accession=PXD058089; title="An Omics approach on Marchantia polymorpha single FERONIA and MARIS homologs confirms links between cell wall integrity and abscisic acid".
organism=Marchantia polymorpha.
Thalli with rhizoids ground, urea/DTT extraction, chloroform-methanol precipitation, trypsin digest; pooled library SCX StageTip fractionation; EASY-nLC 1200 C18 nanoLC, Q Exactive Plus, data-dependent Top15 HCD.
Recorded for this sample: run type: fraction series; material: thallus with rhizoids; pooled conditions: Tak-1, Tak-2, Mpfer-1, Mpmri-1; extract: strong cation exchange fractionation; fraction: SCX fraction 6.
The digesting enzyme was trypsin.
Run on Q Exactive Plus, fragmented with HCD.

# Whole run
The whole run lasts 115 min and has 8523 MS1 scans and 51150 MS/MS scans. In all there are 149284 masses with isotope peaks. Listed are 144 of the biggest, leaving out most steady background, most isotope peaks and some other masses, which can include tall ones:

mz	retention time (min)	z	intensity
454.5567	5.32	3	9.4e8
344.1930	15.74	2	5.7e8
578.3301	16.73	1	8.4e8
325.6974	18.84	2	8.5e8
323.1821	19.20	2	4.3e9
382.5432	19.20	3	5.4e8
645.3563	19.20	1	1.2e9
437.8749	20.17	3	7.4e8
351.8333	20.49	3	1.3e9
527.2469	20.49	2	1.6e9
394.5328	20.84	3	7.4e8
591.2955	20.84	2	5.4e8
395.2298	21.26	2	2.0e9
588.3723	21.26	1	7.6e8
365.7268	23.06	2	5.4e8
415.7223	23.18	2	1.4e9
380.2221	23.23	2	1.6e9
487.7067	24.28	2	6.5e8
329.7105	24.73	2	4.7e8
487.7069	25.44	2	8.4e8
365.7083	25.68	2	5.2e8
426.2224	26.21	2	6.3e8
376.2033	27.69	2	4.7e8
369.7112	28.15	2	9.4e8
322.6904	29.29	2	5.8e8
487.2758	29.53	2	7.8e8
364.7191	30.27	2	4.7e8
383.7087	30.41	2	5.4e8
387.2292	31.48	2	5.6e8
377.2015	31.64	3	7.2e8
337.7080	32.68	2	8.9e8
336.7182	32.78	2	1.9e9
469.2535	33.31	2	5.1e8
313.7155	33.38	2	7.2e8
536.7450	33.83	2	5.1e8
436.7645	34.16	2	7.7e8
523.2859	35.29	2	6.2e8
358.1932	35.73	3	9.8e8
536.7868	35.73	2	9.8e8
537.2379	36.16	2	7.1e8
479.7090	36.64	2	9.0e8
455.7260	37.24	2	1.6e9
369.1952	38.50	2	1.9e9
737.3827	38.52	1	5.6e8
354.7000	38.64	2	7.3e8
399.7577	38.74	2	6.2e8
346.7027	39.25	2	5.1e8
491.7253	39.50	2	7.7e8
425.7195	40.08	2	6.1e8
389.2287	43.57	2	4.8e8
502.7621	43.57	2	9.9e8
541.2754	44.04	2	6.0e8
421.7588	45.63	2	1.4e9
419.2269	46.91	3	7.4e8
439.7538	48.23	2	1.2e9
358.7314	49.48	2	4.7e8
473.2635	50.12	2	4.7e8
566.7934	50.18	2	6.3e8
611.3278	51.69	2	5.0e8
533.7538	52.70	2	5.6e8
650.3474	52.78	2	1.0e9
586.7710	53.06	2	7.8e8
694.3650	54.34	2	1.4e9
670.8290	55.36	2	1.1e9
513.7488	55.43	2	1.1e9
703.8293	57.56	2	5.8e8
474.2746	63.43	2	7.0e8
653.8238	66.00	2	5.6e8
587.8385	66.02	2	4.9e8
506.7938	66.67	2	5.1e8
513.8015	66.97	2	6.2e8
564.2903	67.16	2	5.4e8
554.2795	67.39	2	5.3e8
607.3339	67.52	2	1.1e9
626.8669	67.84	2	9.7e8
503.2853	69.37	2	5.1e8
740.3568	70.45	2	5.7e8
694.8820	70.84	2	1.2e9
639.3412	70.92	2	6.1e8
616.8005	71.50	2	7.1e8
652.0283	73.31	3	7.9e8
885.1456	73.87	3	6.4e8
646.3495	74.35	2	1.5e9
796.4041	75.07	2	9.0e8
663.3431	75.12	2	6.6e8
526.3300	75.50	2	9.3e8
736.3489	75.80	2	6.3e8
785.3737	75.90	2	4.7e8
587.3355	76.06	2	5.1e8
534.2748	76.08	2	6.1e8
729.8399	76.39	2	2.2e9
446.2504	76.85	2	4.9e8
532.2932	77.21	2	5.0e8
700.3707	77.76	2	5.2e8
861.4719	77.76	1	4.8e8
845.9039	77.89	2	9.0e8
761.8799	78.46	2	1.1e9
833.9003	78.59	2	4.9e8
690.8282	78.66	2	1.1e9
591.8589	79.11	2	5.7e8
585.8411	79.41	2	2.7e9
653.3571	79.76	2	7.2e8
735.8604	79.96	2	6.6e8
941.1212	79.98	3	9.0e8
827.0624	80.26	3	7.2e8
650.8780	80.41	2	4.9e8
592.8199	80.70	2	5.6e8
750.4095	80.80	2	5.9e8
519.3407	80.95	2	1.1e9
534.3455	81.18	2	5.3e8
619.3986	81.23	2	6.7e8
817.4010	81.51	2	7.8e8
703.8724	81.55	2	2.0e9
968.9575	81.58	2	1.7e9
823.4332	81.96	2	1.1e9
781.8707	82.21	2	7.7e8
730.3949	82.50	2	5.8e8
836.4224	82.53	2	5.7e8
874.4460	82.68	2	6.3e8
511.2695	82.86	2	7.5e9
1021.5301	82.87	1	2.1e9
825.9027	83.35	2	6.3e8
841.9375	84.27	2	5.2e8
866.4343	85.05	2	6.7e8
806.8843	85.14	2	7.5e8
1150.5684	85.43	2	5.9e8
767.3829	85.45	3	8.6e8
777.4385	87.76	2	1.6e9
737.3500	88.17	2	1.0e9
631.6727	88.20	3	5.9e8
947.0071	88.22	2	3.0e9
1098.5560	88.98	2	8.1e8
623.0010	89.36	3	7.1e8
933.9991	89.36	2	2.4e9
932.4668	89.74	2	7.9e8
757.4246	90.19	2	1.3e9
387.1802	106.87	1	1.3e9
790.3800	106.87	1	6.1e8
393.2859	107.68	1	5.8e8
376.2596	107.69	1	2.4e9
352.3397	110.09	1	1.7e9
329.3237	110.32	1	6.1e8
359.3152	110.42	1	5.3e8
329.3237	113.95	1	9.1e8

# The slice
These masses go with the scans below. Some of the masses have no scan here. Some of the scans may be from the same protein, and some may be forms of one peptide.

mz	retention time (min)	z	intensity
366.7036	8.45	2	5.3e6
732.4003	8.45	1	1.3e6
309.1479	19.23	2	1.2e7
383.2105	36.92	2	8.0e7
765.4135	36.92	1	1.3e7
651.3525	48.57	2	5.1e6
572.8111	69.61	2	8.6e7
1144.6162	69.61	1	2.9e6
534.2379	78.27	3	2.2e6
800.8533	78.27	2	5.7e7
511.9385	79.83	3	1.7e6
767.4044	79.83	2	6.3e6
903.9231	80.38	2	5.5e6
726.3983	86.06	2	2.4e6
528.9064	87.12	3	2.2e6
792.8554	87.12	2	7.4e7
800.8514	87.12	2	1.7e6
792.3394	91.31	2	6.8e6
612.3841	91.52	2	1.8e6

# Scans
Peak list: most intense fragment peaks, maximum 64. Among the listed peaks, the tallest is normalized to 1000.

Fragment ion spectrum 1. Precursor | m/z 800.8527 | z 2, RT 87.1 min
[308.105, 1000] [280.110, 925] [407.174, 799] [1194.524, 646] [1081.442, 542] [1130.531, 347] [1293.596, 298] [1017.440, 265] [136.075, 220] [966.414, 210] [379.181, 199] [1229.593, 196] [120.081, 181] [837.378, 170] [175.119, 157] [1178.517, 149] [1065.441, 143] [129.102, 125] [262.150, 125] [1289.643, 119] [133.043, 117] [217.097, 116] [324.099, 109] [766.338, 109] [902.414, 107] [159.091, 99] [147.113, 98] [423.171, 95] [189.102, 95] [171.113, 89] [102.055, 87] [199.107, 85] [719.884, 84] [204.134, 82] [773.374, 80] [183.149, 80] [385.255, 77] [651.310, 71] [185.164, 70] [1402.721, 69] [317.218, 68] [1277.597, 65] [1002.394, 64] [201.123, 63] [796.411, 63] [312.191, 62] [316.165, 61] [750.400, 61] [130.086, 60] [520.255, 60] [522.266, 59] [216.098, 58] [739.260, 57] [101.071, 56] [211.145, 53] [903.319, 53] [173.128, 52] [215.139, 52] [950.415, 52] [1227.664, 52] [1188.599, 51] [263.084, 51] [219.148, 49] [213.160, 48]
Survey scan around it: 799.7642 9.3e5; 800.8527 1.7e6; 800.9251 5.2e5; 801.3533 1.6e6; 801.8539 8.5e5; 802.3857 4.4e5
Plausible peptides:
1. C[Carbamidomethyl]FVLDEADEM[Oxidation]LSR | 99%
Protein: RNA helicase (AXG93_3661s1020, A0A176VKJ8)
Annotated peaks:
[308.105, 1000] [b2] [280.110, 925] [a2] [407.174, 799] [b3] [1194.524, 646] [y10] [1081.442, 542] [y9] [1130.531, 347] [y10-64] [1293.596, 298] [y11] [1017.440, 265] [y9-64] [136.075, 220] [none] [966.414, 210] [y8] [379.181, 199] [a3] [1229.593, 196] [y11-64] [120.081, 181] [imm F] [837.378, 170] [y7] [175.119, 157] [y1] [1178.517, 149] [none] [1065.441, 143] [none] [129.102, 125] [none] [262.150, 125] [y2] [1289.643, 119] [none] [133.043, 117] [a1] [217.097, 116] [none] [324.099, 109] [none] [766.338, 109] [y6] [902.414, 107] [y8-64] [159.091, 99] [none] [147.113, 98] [none] [423.171, 95] [none] [189.102, 95] [none] [171.113, 89] [none] [102.055, 87] [imm E] [199.107, 85] [none] [719.884, 84] [none] [204.134, 82] [none] [773.374, 80] [y7-64] [183.149, 80] [none] [385.255, 77] [none] [651.310, 71] [y5] [185.164, 70] [internal-VL-28] [1402.721, 69] [none] [317.218, 68] [none] [1277.597, 65] [none] [1002.394, 64] [none] [201.123, 63] [internal-LS] [796.411, 63] [none] [312.191, 62] [none] [316.165, 61] [none] [750.400, 61] [none] [130.086, 60] [none] [520.255, 60] [b4] [522.266, 59] [y4] [216.098, 58] [none] [739.260, 57] [none] [101.071, 56] [none] [211.145, 53] [none] [903.319, 53] [none] [173.128, 52] [internal-LS-28] [215.139, 52] [none] [950.415, 52] [none] [1227.664, 52] [none] [1188.599, 51] [none] [263.084, 51] [none] [219.148, 49] [none] [213.160, 48] [internal-VL]

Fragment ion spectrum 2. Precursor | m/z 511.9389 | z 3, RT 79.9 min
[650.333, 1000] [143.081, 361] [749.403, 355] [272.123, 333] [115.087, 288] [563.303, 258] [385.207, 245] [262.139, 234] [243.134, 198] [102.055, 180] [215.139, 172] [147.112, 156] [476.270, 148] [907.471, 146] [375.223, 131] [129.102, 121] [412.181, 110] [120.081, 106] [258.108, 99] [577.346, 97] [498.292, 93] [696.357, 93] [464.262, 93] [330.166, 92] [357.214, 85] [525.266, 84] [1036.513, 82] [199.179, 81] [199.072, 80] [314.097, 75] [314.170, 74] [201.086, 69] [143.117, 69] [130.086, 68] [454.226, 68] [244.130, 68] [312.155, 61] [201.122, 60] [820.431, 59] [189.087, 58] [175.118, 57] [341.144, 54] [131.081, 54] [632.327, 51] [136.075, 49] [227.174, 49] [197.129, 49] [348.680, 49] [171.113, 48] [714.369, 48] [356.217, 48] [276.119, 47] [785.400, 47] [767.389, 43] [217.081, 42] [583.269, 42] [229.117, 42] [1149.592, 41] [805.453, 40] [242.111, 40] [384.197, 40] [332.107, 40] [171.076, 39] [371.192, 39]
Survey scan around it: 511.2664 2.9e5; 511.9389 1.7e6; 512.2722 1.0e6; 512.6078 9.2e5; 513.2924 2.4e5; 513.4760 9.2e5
Plausible peptides:
1. AAEIIESAVSSTLDK | 99%
Protein: 3-isopropylmalate dehydrogenase (AXG93_3818s1320, A0A176VGV6)
Annotated peaks:
[650.333, 1000] [y6] [143.081, 361] [b2] [749.403, 355] [y7] [272.123, 333] [b3] [115.087, 288] [a2] [563.303, 258] [y5] [385.207, 245] [b4] [262.139, 234] [y2] [243.134, 198] [internal-EI] [102.055, 180] [imm E] [215.139, 172] [internal-TL] [147.112, 156] [y1] [476.270, 148] [y4] [907.471, 146] [y9] [375.223, 131] [y3] [129.102, 121] [y1-18] [412.181, 110] [none] [120.081, 106] [none] [258.108, 99] [internal-SST-18] [577.346, 97] [none] [498.292, 93] [b5] [696.357, 93] [none] [464.262, 93] [none] [330.166, 92] [internal-IES] [357.214, 85] [y3-18] [525.266, 84] [none] [1036.513, 82] [y10] [199.179, 81] [internal-II-28] [199.072, 80] [internal-ES-18] [314.097, 75] [none] [314.170, 74] [internal-AEI] [201.086, 69] [internal-AE] [143.117, 69] [internal-AV-28] [130.086, 68] [y1-17] [454.226, 68] [none] [244.130, 68] [a3] [312.155, 61] [internal-IES-18] [201.122, 60] [internal-LD-28] [820.431, 59] [y8] [189.087, 58] [internal-ST] [175.118, 57] [none] [341.144, 54] [none] [131.081, 54] [none] [632.327, 51] [y6-18] [136.075, 49] [none] [227.174, 49] [internal-II] [197.129, 49] [internal-TL-18] [348.680, 49] [none] [171.113, 48] [internal-AV] [714.369, 48] [b7] [356.217, 48] [internal-EII] [276.119, 47] [internal-SST] [785.400, 47] [b8] [767.389, 43] [b8-18] [217.081, 42] [internal-ES] [583.269, 42] [none] [229.117, 42] [internal-LD] [1149.592, 41] [y11] [805.453, 40] [none] [242.111, 40] [none] [384.197, 40] [none] [332.107, 40] [none] [171.076, 39] [internal-ST-18] [371.192, 39] [none]

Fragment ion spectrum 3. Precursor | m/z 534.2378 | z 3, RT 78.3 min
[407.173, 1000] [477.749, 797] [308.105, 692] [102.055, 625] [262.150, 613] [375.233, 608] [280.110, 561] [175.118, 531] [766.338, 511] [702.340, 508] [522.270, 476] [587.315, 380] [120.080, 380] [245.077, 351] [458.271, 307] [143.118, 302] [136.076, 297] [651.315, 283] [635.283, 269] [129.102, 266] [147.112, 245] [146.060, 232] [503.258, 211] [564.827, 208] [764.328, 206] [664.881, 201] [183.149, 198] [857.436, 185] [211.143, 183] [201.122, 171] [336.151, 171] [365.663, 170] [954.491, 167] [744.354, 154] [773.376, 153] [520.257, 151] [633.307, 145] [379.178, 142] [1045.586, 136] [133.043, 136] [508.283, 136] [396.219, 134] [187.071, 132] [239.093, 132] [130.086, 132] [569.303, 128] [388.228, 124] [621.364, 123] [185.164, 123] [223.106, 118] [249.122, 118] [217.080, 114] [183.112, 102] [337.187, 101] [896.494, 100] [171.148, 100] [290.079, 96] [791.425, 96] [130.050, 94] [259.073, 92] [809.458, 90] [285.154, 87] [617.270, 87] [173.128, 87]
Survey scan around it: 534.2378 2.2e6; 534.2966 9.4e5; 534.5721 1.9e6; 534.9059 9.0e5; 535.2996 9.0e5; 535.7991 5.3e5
The same neutral mass as scan 1, in a different charge state, but 9 min earlier. Shared peaks include scan 1's b2, b3, b4, y1, y2, y4, y5 and y6.
Plausible peptides:
1. C[Carbamidomethyl]FVLDEADEM[Oxidation]LSR | 99%
Protein: RNA helicase (AXG93_3661s1020, A0A176VKJ8)
Annotated peaks:
[407.173, 1000] [b3] [477.749, 797] [none] [308.105, 692] [b2] [102.055, 625] [imm E] [262.150, 613] [y2] [375.233, 608] [y3] [280.110, 561] [a2] [175.118, 531] [y1] [766.338, 511] [y6] [702.340, 508] [y6-64] [522.270, 476] [y4] [587.315, 380] [y5-64] [120.080, 380] [imm F] [245.077, 351] [internal-DE] [458.271, 307] [y4-64] [143.118, 302] [none] [136.076, 297] [none] [651.315, 283] [y5] [635.283, 269] [b5] [129.102, 266] [none] [147.112, 245] [none] [146.060, 232] [none] [503.258, 211] [none] [564.827, 208] [none] [764.328, 206] [b6] [664.881, 201] [none] [183.149, 198] [none] [857.436, 185] [none] [211.143, 183] [none] [201.122, 171] [internal-LS] [336.151, 171] [none] [365.663, 170] [none] [954.491, 167] [none] [744.354, 154] [none] [773.376, 153] [y7-64] [520.257, 151] [b4] [633.307, 145] [none] [379.178, 142] [a3] [1045.586, 136] [none] [133.043, 136] [a1] [508.283, 136] [none] [396.219, 134] [none] [187.071, 132] [internal-AD] [239.093, 132] [none] [130.086, 132] [none] [569.303, 128] [none] [388.228, 124] [none] [621.364, 123] [none] [185.164, 123] [none] [223.106, 118] [none] [249.122, 118] [none] [217.080, 114] [internal-DE-28] [183.112, 102] [internal-LS-18] [337.187, 101] [none] [896.494, 100] [none] [171.148, 100] [none] [290.079, 96] [none] [791.425, 96] [none] [130.050, 94] [none] [259.073, 92] [none] [809.458, 90] [none] [285.154, 87] [none] [617.270, 87] [b5-18] [173.128, 87] [internal-LS-28]

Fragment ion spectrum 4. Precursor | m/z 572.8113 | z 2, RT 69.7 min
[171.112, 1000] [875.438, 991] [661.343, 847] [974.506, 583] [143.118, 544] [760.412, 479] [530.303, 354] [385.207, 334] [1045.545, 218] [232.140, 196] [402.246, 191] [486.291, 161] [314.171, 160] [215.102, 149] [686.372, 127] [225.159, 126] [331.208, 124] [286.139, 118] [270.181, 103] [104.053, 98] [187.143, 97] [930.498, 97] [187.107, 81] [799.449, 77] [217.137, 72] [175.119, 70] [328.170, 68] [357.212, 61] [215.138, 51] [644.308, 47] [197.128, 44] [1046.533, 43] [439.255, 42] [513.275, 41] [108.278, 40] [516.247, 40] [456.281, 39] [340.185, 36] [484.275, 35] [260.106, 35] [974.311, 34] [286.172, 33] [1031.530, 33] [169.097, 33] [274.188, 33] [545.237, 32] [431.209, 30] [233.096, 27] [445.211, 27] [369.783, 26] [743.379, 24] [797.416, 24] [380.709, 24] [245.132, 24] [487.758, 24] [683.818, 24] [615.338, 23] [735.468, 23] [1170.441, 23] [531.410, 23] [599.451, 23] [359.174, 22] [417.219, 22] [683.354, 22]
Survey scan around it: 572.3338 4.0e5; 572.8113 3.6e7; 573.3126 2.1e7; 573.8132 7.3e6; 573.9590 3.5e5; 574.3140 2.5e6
Plausible peptides:
1. VAVDVMQAVGR | 99%
Protein: 3-isopropylmalate dehydrogenase (AXG93_3818s1320, A0A176VGV6)
Annotated peaks:
[171.112, 1000] [b2] [875.438, 991] [y8] [661.343, 847] [y6] [974.506, 583] [y9] [143.118, 544] [a2] [760.412, 479] [y7] [530.303, 354] [y5] [385.207, 334] [b4] [1045.545, 218] [y10] [232.140, 196] [y2] [402.246, 191] [y4] [486.291, 161] [none] [314.171, 160] [internal-VDV] [215.102, 149] [internal-VD] [686.372, 127] [none] [225.159, 126] [none] [331.208, 124] [y3] [286.139, 118] [internal-AVD] [270.181, 103] [b3] [104.053, 98] [imm M] [187.143, 97] [none] [930.498, 97] [none] [187.107, 81] [internal-VD-28] [799.449, 77] [none] [217.137, 72] [none] [175.119, 70] [y1] [328.170, 68] [none] [357.212, 61] [a4] [215.138, 51] [none] [644.308, 47] [none] [197.128, 44] [none] [1046.533, 43] [none] [439.255, 42] [none] [513.275, 41] [y5-17] [108.278, 40] [none] [516.247, 40] [none] [456.281, 39] [a5] [340.185, 36] [none] [484.275, 35] [b5] [260.106, 35] [internal-MQ] [974.311, 34] [none] [286.172, 33] [none] [1031.530, 33] [none] [169.097, 33] [none] [274.188, 33] [none] [545.237, 32] [none] [431.209, 30] [none] [233.096, 27] [none] [445.211, 27] [internal-VDVM] [369.783, 26] [none] [743.379, 24] [b7] [797.416, 24] [none] [380.709, 24] [y7^2] [245.132, 24] [none] [487.758, 24] [y9^2] [683.818, 24] [none] [615.338, 23] [none] [735.468, 23] [none] [1170.441, 23] [none] [531.410, 23] [none] [599.451, 23] [none] [359.174, 22] [internal-VMQ] [417.219, 22] [none] [683.354, 22] [none]

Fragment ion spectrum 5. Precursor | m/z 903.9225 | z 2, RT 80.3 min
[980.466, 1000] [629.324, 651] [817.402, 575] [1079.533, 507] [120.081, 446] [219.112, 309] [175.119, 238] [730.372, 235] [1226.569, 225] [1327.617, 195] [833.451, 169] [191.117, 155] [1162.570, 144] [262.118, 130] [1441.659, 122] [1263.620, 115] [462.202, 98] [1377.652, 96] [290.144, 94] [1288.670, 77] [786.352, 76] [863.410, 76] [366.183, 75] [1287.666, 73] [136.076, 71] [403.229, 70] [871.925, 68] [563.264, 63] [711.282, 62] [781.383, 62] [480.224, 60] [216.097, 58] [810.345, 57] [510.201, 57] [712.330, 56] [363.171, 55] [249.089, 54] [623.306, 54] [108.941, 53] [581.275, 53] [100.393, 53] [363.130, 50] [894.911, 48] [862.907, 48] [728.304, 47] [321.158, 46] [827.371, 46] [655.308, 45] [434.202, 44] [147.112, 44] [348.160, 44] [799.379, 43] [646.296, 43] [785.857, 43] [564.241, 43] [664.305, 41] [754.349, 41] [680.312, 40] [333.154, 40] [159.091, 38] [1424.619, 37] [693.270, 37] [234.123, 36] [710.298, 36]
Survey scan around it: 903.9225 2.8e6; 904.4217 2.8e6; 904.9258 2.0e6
Plausible peptides:
1. FAFNTM[Oxidation]VYSTPEIDR | 99%
Protein: 3-isopropylmalate dehydrogenase (AXG93_3818s1320, A0A176VGV6)
Annotated peaks:
[980.466, 1000] [y8] [629.324, 651] [y5] [817.402, 575] [y7] [1079.533, 507] [y9] [120.081, 446] [imm F] [219.112, 309] [b2] [175.119, 238] [y1] [730.372, 235] [y6] [1226.569, 225] [y10] [1327.617, 195] [y11] [833.451, 169] [none] [191.117, 155] [a2] [1162.570, 144] [y10-64] [262.118, 130] [internal-FN] [1441.659, 122] [y12] [1263.620, 115] [y11-64] [462.202, 98] [internal-NTM[Oxidation]V] [1377.652, 96] [y12-64] [290.144, 94] [y2] [1288.670, 77] [none] [786.352, 76] [y13-17^2] [863.410, 76] [none] [366.183, 75] [b3] [1287.666, 73] [none] [136.076, 71] [imm Y] [403.229, 70] [y3] [871.925, 68] [prec-64^2] [563.264, 63] [b5-18] [711.282, 62] [b6-17] [781.383, 62] [none] [480.224, 60] [b4] [216.097, 58] [internal-NT] [810.345, 57] [b7-17] [510.201, 57] [internal-FNTM[Oxidation]] [712.330, 56] [y12-18^2] [363.171, 55] [none] [249.089, 54] [internal-TM[Oxidation]] [623.306, 54] [none] [108.941, 53] [none] [581.275, 53] [b5] [100.393, 53] [none] [363.130, 50] [internal-NTM[Oxidation]] [894.911, 48] [prec-18^2] [862.907, 48] [none] [728.304, 47] [b6] [321.158, 46] [none] [827.371, 46] [b7] [655.308, 45] [y11-18^2] [434.202, 44] [internal-AFNT] [147.112, 44] [none] [348.160, 44] [internal-TM[Oxidation]V] [799.379, 43] [a7] [646.296, 43] [none] [785.857, 43] [y13-18^2] [564.241, 43] [b5-17] [664.305, 41] [y11^2] [754.349, 41] [none] [680.312, 40] [none] [333.154, 40] [internal-AFN] [159.091, 38] [none] [1424.619, 37] [none] [693.270, 37] [none] [234.123, 36] [internal-FN-28] [710.298, 36] [b6-18]

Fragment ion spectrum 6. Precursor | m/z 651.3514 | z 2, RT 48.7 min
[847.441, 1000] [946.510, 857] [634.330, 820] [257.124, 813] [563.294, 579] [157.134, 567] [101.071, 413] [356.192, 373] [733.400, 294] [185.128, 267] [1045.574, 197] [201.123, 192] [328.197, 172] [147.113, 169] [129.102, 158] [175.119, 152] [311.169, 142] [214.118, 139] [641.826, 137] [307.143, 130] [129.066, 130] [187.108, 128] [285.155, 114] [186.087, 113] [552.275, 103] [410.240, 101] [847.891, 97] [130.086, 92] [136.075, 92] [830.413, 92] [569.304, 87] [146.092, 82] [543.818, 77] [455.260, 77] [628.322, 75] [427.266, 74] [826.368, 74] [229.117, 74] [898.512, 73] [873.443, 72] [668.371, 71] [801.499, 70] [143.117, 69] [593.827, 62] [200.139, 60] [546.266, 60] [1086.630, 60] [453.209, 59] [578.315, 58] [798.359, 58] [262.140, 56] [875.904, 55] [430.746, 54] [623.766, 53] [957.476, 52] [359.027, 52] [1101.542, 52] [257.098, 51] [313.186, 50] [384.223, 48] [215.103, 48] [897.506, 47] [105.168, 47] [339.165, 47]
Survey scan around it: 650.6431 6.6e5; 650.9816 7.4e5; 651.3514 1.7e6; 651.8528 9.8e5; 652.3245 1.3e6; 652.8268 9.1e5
Plausible peptides:
1. AGQVVNVAPGYAR | 99%
Protein: Large ribosomal subunit protein bL9c (AXG93_1593s1320, A0A176WNJ8)
Annotated peaks:
[847.441, 1000] [y8] [946.510, 857] [y9] [634.330, 820] [y6] [257.124, 813] [b3] [563.294, 579] [y5] [157.134, 567] [none] [101.071, 413] [a2] [356.192, 373] [b4] [733.400, 294] [y7] [185.128, 267] [none] [1045.574, 197] [y10] [201.123, 192] [none] [328.197, 172] [a4] [147.113, 169] [none] [129.102, 158] [none] [175.119, 152] [y1] [311.169, 142] [none] [214.118, 139] [internal-VN] [641.826, 137] [none] [307.143, 130] [none] [129.066, 130] [b2] [187.108, 128] [none] [285.155, 114] [internal-GQV] [186.087, 113] [internal-GQ] [552.275, 103] [b6-17] [410.240, 101] [none] [847.891, 97] [none] [130.086, 92] [none] [136.075, 92] [imm Y] [830.413, 92] [y8-17] [569.304, 87] [b6] [146.092, 82] [none] [543.818, 77] [none] [455.260, 77] [b5] [628.322, 75] [none] [427.266, 74] [a5] [826.368, 74] [none] [229.117, 74] [none] [898.512, 73] [none] [873.443, 72] [none] [668.371, 71] [b7] [801.499, 70] [none] [143.117, 69] [none] [593.827, 62] [none] [200.139, 60] [none] [546.266, 60] [y5-17] [1086.630, 60] [none] [453.209, 59] [none] [578.315, 58] [none] [798.359, 58] [none] [262.140, 56] [none] [875.904, 55] [none] [430.746, 54] [none] [623.766, 53] [none] [957.476, 52] [none] [359.027, 52] [none] [1101.542, 52] [none] [257.098, 51] [none] [313.186, 50] [internal-VVN] [384.223, 48] [internal-GQVV] [215.103, 48] [none] [897.506, 47] [none] [105.168, 47] [none] [339.165, 47] [b4-17]

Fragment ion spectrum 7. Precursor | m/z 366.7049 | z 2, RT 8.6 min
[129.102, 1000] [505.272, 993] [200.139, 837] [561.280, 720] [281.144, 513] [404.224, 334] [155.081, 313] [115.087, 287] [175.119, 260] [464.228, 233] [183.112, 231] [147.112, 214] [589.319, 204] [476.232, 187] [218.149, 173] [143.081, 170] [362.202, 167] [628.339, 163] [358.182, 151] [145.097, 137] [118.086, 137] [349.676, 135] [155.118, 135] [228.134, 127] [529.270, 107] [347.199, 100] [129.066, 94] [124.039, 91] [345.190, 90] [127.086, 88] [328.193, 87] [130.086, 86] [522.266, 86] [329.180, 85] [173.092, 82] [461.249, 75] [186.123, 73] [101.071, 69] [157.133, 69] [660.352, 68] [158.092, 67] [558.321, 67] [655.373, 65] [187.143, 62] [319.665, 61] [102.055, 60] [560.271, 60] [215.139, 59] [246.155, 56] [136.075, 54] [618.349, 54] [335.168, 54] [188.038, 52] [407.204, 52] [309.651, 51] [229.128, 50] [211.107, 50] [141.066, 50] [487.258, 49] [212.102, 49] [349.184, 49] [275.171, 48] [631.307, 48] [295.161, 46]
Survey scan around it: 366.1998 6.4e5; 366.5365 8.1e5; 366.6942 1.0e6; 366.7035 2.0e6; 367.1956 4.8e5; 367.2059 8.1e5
Plausible peptides:
1. NLTGTAR | 99%
Protein: non-specific serine/threonine protein kinase (Mp_6g17600, A0AAF6BT41)
Annotated peaks:
[129.102, 1000] [none] [505.272, 993] [y5] [200.139, 837] [a2] [561.280, 720] [none] [281.144, 513] [none] [404.224, 334] [y4] [155.081, 313] [none] [115.087, 287] [none] [175.119, 260] [y1] [464.228, 233] [none] [183.112, 231] [none] [147.112, 214] [none] [589.319, 204] [none] [476.232, 187] [none] [218.149, 173] [none] [143.081, 170] [none] [362.202, 167] [none] [628.339, 163] [none] [358.182, 151] [none] [145.097, 137] [none] [118.086, 137] [none] [349.676, 135] [none] [155.118, 135] [none] [228.134, 127] [b2] [529.270, 107] [none] [347.199, 100] [y3] [129.066, 94] [none] [124.039, 91] [none] [345.190, 90] [none] [127.086, 88] [none] [328.193, 87] [none] [130.086, 86] [none] [522.266, 86] [none] [329.180, 85] [b3] [173.092, 82] [none] [461.249, 75] [none] [186.123, 73] [none] [101.071, 69] [none] [157.133, 69] [none] [660.352, 68] [none] [158.092, 67] [y1-17] [558.321, 67] [none] [655.373, 65] [none] [187.143, 62] [none] [319.665, 61] [none] [102.055, 60] [none] [560.271, 60] [none] [215.139, 59] [none] [246.155, 56] [y2] [136.075, 54] [none] [618.349, 54] [y6] [335.168, 54] [none] [188.038, 52] [none] [407.204, 52] [none] [309.651, 51] [none] [229.128, 50] [y2-17] [211.107, 50] [b2-17] [141.066, 50] [none] [487.258, 49] [none] [212.102, 49] [none] [349.184, 49] [none] [275.171, 48] [none] [631.307, 48] [none] [295.161, 46] [none]
Probably co-isolated: EQGKPPVSGAK, 3+, precursor 366.54. Ions: y1 at 147.112; y2 at 218.149; y3 at 275.171; y4 at 362.202; y6 at 558.321; y7 at 655.373

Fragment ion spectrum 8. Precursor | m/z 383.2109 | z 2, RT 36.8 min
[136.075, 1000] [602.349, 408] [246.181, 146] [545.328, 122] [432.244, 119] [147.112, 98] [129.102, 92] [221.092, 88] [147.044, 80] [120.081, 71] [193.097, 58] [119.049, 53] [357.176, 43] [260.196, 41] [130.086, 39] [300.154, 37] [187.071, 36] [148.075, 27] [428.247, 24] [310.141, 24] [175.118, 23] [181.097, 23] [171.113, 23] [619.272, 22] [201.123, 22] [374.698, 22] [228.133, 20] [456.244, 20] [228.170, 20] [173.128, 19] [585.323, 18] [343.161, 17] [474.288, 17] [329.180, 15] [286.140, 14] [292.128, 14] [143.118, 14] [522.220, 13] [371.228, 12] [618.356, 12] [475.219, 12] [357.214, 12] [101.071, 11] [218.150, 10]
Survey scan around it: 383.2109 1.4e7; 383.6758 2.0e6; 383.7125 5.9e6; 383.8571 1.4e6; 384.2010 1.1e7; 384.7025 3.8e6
Plausible peptides:
1. YGLGEVK | 99%
Protein: 3-isopropylmalate dehydrogenase (AXG93_3818s1320, A0A176VGV6)
Annotated peaks:
[136.075, 1000] [imm Y] [602.349, 408] [y6] [246.181, 146] [y2] [545.328, 122] [y5] [432.244, 119] [y4] [147.112, 98] [y1] [129.102, 92] [y1-18] [221.092, 88] [b2] [147.044, 80] [none] [120.081, 71] [none] [193.097, 58] [a2] [119.049, 53] [none] [357.176, 43] [internal-GLGE] [260.196, 41] [none] [130.086, 39] [y1-17] [300.154, 37] [internal-LGE] [187.071, 36] [internal-GE] [148.075, 27] [none] [428.247, 24] [none] [310.141, 24] [none] [175.118, 23] [none] [181.097, 23] [none] [171.113, 23] [internal-GL] [619.272, 22] [none] [201.123, 22] [none] [374.698, 22] [prec-17^2] [228.133, 20] [internal-GLG] [456.244, 20] [none] [228.170, 20] [y2-18] [173.128, 19] [none] [585.323, 18] [y6-17] [343.161, 17] [none] [474.288, 17] [none] [329.180, 15] [none] [286.140, 14] [internal-GEV] [292.128, 14] [none] [143.118, 14] [internal-GL-28] [522.220, 13] [none] [371.228, 12] [none] [618.356, 12] [none] [475.219, 12] [none] [357.214, 12] [y3-18] [101.071, 11] [none] [218.150, 10] [none]

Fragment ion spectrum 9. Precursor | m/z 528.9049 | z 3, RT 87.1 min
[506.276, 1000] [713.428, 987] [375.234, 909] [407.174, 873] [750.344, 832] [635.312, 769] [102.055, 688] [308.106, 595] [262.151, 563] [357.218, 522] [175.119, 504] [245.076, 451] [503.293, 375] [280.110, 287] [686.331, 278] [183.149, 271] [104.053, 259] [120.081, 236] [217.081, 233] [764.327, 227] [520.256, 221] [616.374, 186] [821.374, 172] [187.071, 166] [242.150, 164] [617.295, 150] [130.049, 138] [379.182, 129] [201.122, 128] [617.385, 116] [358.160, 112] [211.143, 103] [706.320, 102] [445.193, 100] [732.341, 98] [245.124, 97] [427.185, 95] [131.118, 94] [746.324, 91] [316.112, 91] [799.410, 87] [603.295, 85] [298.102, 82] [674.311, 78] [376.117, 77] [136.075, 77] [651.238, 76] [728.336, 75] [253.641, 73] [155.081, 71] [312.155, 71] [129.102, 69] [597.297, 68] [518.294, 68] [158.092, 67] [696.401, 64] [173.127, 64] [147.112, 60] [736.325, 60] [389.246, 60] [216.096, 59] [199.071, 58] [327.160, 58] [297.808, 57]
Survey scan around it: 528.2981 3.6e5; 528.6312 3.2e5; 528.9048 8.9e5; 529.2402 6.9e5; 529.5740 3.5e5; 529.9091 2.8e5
Compared with scan 1, this peptide measures about 16.00 Da lighter. Shared peaks include that scan's b2, b3, b4, y1 and y2. Moved by the same mass: scan 1's y4 to 506.276, y5 to 635.312, y6 to 750.344, y7 to 821.374.
Plausible peptides:
1. C[Carbamidomethyl]FVLDEADEMLSR | 99%
Protein: RNA helicase (AXG93_3661s1020, A0A176VKJ8)
Annotated peaks:
[506.276, 1000] [y4] [713.428, 987] [none] [375.234, 909] [y3] [407.174, 873] [b3] [750.344, 832] [y6] [635.312, 769] [y5] [102.055, 688] [imm E] [308.106, 595] [b2] [262.151, 563] [y2] [357.218, 522] [none] [175.119, 504] [y1] [245.076, 451] [internal-DE] [503.293, 375] [none] [280.110, 287] [a2] [686.331, 278] [none] [183.149, 271] [none] [104.053, 259] [imm M] [120.081, 236] [imm F] [217.081, 233] [internal-DE-28] [764.327, 227] [b6] [520.256, 221] [b4] [616.374, 186] [none] [821.374, 172] [y7] [187.071, 166] [internal-AD] [242.150, 164] [none] [617.295, 150] [none] [130.049, 138] [none] [379.182, 129] [a3] [201.122, 128] [internal-LS] [617.385, 116] [none] [358.160, 112] [internal-LDE] [211.143, 103] [none] [706.320, 102] [none] [445.193, 100] [none] [732.341, 98] [y6-18] [245.124, 97] [y2-17] [427.185, 95] [none] [131.118, 94] [none] [746.324, 91] [b6-18] [316.112, 91] [internal-DEA] [799.410, 87] [none] [603.295, 85] [none] [298.102, 82] [internal-DEA-18] [674.311, 78] [none] [376.117, 77] [internal-DEM] [136.075, 77] [none] [651.238, 76] [none] [728.336, 75] [none] [253.641, 73] [y4^2] [155.081, 71] [none] [312.155, 71] [none] [129.102, 69] [none] [597.297, 68] [none] [518.294, 68] [none] [158.092, 67] [y1-17] [696.401, 64] [none] [173.127, 64] [internal-LS-28] [147.112, 60] [none] [736.325, 60] [none] [389.246, 60] [none] [216.096, 59] [none] [199.071, 58] [none] [327.160, 58] [none] [297.808, 57] [none]

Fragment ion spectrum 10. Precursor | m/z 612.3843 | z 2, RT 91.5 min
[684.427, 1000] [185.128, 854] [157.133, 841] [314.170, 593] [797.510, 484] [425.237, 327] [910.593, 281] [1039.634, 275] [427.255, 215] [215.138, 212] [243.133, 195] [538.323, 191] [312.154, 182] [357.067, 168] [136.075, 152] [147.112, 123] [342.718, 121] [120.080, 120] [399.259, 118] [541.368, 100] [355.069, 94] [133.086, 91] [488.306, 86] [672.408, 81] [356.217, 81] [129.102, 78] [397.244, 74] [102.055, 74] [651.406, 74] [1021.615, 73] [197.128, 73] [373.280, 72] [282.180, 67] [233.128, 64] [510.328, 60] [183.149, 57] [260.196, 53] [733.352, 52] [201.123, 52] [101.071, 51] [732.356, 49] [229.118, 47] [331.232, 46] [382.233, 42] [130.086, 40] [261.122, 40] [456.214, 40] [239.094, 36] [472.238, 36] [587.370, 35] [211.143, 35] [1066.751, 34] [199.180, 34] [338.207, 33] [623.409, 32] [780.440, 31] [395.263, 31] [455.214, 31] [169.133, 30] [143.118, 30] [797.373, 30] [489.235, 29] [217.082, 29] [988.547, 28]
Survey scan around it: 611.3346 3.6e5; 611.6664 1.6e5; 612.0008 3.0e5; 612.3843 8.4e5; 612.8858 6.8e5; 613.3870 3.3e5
Plausible peptides:
1. ALEILPVDLIK | 99%
Protein: BRO1 domain-containing protein (MARPO_0108s0021, A0A2R6WCU6)
Annotated peaks:
[684.427, 1000] [y6] [185.128, 854] [b2] [157.133, 841] [a2] [314.170, 593] [b3] [797.510, 484] [y7] [425.237, 327] [internal-LPVD] [910.593, 281] [y8] [1039.634, 275] [y9] [427.255, 215] [b4] [215.138, 212] [internal-LE-28] [243.133, 195] [internal-LE] [538.323, 191] [internal-PVDLI] [312.154, 182] [internal-PVD] [357.067, 168] [none] [136.075, 152] [none] [147.112, 123] [y1] [342.718, 121] [y6^2] [120.080, 120] [none] [399.259, 118] [y7^2] [541.368, 100] [none] [355.069, 94] [none] [133.086, 91] [none] [488.306, 86] [y4] [672.408, 81] [none] [356.217, 81] [internal-LEI] [129.102, 78] [y1-18] [397.244, 74] [none] [102.055, 74] [imm E] [651.406, 74] [none] [1021.615, 73] [none] [197.128, 73] [internal-PV] [373.280, 72] [y3] [282.180, 67] [none] [233.128, 64] [none] [510.328, 60] [none] [183.149, 57] [internal-LP-28] [260.196, 53] [y2] [733.352, 52] [none] [201.123, 52] [internal-DL-28] [101.071, 51] [none] [732.356, 49] [none] [229.118, 47] [internal-DL] [331.232, 46] [none] [382.233, 42] [none] [130.086, 40] [y1-17] [261.122, 40] [none] [456.214, 40] [none] [239.094, 36] [none] [472.238, 36] [none] [587.370, 35] [y5] [211.143, 35] [internal-LP] [1066.751, 34] [none] [199.180, 34] [none] [338.207, 33] [internal-LEI-18] [623.409, 32] [none] [780.440, 31] [none] [395.263, 31] [none] [455.214, 31] [none] [169.133, 30] [internal-PV-28] [143.118, 30] [none] [797.373, 30] [none] [489.235, 29] [none] [217.082, 29] [none] [988.547, 28] [none]

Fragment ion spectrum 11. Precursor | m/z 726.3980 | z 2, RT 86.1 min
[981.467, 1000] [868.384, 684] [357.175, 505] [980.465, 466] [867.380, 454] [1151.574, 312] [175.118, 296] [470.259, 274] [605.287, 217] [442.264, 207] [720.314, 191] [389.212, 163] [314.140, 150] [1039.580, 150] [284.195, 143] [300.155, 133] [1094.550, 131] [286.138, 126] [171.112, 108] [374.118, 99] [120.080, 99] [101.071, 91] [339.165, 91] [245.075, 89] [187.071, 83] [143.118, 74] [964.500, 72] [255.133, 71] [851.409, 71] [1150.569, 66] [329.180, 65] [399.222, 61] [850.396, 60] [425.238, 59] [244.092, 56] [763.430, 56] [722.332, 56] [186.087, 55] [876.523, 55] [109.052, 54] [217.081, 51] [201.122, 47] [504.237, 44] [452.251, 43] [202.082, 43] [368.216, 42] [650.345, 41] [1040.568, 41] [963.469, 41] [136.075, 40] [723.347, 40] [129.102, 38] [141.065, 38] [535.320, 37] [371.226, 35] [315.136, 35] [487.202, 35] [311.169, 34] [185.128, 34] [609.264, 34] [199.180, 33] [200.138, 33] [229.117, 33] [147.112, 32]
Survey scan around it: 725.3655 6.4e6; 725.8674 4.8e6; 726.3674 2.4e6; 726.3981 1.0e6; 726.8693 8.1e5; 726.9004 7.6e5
Plausible peptides:
1. ANQVYIIDFGLAK | 90%
Protein: non-specific serine/threonine protein kinase (Mp_6g17600, A0AAF6BT41)
Annotated peaks:
[981.467, 1000] [none] [868.384, 684] [none] [357.175, 505] [none] [980.465, 466] [none] [867.380, 454] [none] [1151.574, 312] [none] [175.118, 296] [none] [470.259, 274] [none] [605.287, 217] [none] [442.264, 207] [none] [720.314, 191] [none] [389.212, 163] [none] [314.140, 150] [b3] [1039.580, 150] [y9] [284.195, 143] [none] [300.155, 133] [none] [1094.550, 131] [none] [286.138, 126] [none] [171.112, 108] [none] [374.118, 99] [none] [120.080, 99] [imm F] [101.071, 91] [imm Q] [339.165, 91] [none] [245.075, 89] [none] [187.071, 83] [none] [143.118, 74] [none] [964.500, 72] [none] [255.133, 71] [none] [851.409, 71] [none] [1150.569, 66] [none] [329.180, 65] [none] [399.222, 61] [none] [850.396, 60] [none] [425.238, 59] [none] [244.092, 56] [none] [763.430, 56] [y7] [722.332, 56] [none] [186.087, 55] [b2] [876.523, 55] [y8] [109.052, 54] [none] [217.081, 51] [none] [201.122, 47] [y2-17] [504.237, 44] [none] [452.251, 43] [none] [202.082, 43] [none] [368.216, 42] [none] [650.345, 41] [y6] [1040.568, 41] [none] [963.469, 41] [none] [136.075, 40] [imm Y] [723.347, 40] [none] [129.102, 38] [y1-18] [141.065, 38] [none] [535.320, 37] [y5] [371.226, 35] [y4-17] [315.136, 35] [none] [487.202, 35] [none] [311.169, 34] [none] [185.128, 34] [none] [609.264, 34] [none] [199.180, 33] [none] [200.138, 33] [y2-18] [229.117, 33] [none] [147.112, 32] [y1]
Probably co-isolated: ADLGIIFDTDVDR, 2+, precursor 725.36. Ions: y1 at 175.118; b2 at 187.071; b3 at 300.155; b4 at 357.175; y3 at 389.212; b5 at 470.259; y4 at 504.237; y5 at 605.287; y6 at 720.314; y7 at 867.380; y8 at 980.465; y10 at 1150.569

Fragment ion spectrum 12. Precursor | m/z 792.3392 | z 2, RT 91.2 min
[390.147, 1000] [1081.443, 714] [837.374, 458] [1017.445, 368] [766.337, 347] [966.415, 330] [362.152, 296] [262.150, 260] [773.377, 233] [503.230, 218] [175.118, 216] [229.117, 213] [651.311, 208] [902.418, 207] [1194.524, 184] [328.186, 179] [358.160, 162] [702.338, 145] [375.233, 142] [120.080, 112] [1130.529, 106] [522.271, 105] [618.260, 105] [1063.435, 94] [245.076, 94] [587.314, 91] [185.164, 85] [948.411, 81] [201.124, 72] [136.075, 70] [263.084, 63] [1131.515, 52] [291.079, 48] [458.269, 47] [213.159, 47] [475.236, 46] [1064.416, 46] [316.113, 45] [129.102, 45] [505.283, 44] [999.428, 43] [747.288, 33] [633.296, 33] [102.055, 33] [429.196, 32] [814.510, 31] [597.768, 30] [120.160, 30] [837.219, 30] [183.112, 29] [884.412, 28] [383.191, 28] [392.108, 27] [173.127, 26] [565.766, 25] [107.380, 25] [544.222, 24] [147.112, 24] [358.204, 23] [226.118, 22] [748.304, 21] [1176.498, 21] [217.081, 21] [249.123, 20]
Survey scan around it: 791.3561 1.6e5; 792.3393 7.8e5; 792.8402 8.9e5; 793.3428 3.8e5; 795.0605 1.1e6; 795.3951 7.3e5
Against scan 1, this peptide measures about 17.03 Da lighter. Shared peaks include scan 1's y2, y4, y5, y6, y7, y8, y9 and y10. Moved by the same mass: scan 1's b2 to 291.079, b3 to 390.147, b4 to 503.230.
Plausible peptides:
1. C[Pyro-carbamidomethyl]FVLDEADEM[Oxidation]LSR | 75%
Protein: RNA helicase (AXG93_3661s1020, A0A176VKJ8), if the peptide is right
Annotated peaks:
[390.147, 1000] [b3] [1081.443, 714] [y9] [837.374, 458] [y7] [1017.445, 368] [y9-64] [766.337, 347] [y6] [966.415, 330] [y8] [362.152, 296] [a3] [262.150, 260] [y2] [773.377, 233] [y7-64] [503.230, 218] [b4] [175.118, 216] [y1] [229.117, 213] [internal-LD] [651.311, 208] [y5] [902.418, 207] [y8-64] [1194.524, 184] [y10] [328.186, 179] [internal-VLD] [358.160, 162] [internal-LDE] [702.338, 145] [y6-64] [375.233, 142] [y3] [120.080, 112] [imm F] [1130.529, 106] [y10-64] [522.271, 105] [y4] [618.260, 105] [b5] [1063.435, 94] [y9-18] [245.076, 94] [internal-DE] [587.314, 91] [y5-64] [185.164, 85] [internal-VL-28] [948.411, 81] [y8-18] [201.124, 72] [internal-LS] [136.075, 70] [none] [263.084, 63] [a2] [1131.515, 52] [none] [291.079, 48] [b2] [458.269, 47] [y4-64] [213.159, 47] [internal-VL] [475.236, 46] [a4] [1064.416, 46] [y9-17] [316.113, 45] [internal-DEA] [129.102, 45] [none] [505.283, 44] [none] [999.428, 43] [none] [747.288, 33] [none] [633.296, 33] [y5-18] [102.055, 33] [imm E] [429.196, 32] [internal-LDEA] [814.510, 31] [none] [597.768, 30] [y10^2] [120.160, 30] [none] [837.219, 30] [none] [183.112, 29] [internal-LS-18] [884.412, 28] [none] [383.191, 28] [none] [392.108, 27] [internal-DEM[Oxidation]] [173.127, 26] [internal-LS-28] [565.766, 25] [y10-64^2] [107.380, 25] [none] [544.222, 24] [none] [147.112, 24] [none] [358.204, 23] [y3-17] [226.118, 22] [none] [748.304, 21] [none] [1176.498, 21] [none] [217.081, 21] [internal-DE-28] [249.123, 20] [none]

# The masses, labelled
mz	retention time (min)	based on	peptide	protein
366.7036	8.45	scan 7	NLTGTAR	non-specific serine/threonine protein kinase (A0AAF6BT41)
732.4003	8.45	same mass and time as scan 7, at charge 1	NLTGTAR	non-specific serine/threonine protein kinase (A0AAF6BT41)
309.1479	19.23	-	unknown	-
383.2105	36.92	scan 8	YGLGEVK	3-isopropylmalate dehydrogenase (A0A176VGV6)
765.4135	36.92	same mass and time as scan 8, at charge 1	YGLGEVK	3-isopropylmalate dehydrogenase (A0A176VGV6)
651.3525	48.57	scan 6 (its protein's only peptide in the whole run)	AGQVVNVAPGYAR	Large ribosomal subunit protein bL9c (A0A176WNJ8) (rests on one peptide)
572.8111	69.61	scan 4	VAVDVMQAVGR	3-isopropylmalate dehydrogenase (A0A176VGV6)
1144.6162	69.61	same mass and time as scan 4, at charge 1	VAVDVMQAVGR	3-isopropylmalate dehydrogenase (A0A176VGV6)
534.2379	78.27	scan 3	C[Carbamidomethyl]FVLDEADEM[Oxidation]LSR	RNA helicase (A0A176VKJ8)
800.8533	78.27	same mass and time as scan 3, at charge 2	C[Carbamidomethyl]FVLDEADEM[Oxidation]LSR	RNA helicase (A0A176VKJ8)
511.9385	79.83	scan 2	AAEIIESAVSSTLDK	3-isopropylmalate dehydrogenase (A0A176VGV6)
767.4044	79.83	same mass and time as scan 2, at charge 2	AAEIIESAVSSTLDK	3-isopropylmalate dehydrogenase (A0A176VGV6)
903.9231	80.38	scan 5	FAFNTM[Oxidation]VYSTPEIDR	3-isopropylmalate dehydrogenase (A0A176VGV6)
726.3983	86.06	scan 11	ANQVYIIDFGLAK	non-specific serine/threonine protein kinase (A0AAF6BT41)
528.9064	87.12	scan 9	C[Carbamidomethyl]FVLDEADEMLSR	RNA helicase (A0A176VKJ8)
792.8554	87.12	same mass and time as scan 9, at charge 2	C[Carbamidomethyl]FVLDEADEMLSR	RNA helicase (A0A176VKJ8)
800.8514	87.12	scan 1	C[Carbamidomethyl]FVLDEADEM[Oxidation]LSR	RNA helicase (A0A176VKJ8)
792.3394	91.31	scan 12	C[Pyro-carbamidomethyl]FVLDEADEM[Oxidation]LSR (uncertain)	RNA helicase (A0A176VKJ8), if the peptide is right
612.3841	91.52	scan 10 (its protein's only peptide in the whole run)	ALEILPVDLIK	BRO1 domain-containing protein (A0A2R6WCU6) (rests on one peptide)

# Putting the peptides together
- Scans 2, 4, 5 and 8: 4 peptides of 3-isopropylmalate dehydrogenase (AXG93_3818s1320, A0A176VGV6). These scans cover residues 68-78, 205-219 and 357-378 of its 416 residues.
- Scans 7 and 11: 2 peptides of non-specific serine/threonine protein kinase (Mp_6g17600, A0AAF6BT41). These scans cover residues 142-154 and 172-178 of its 478 residues.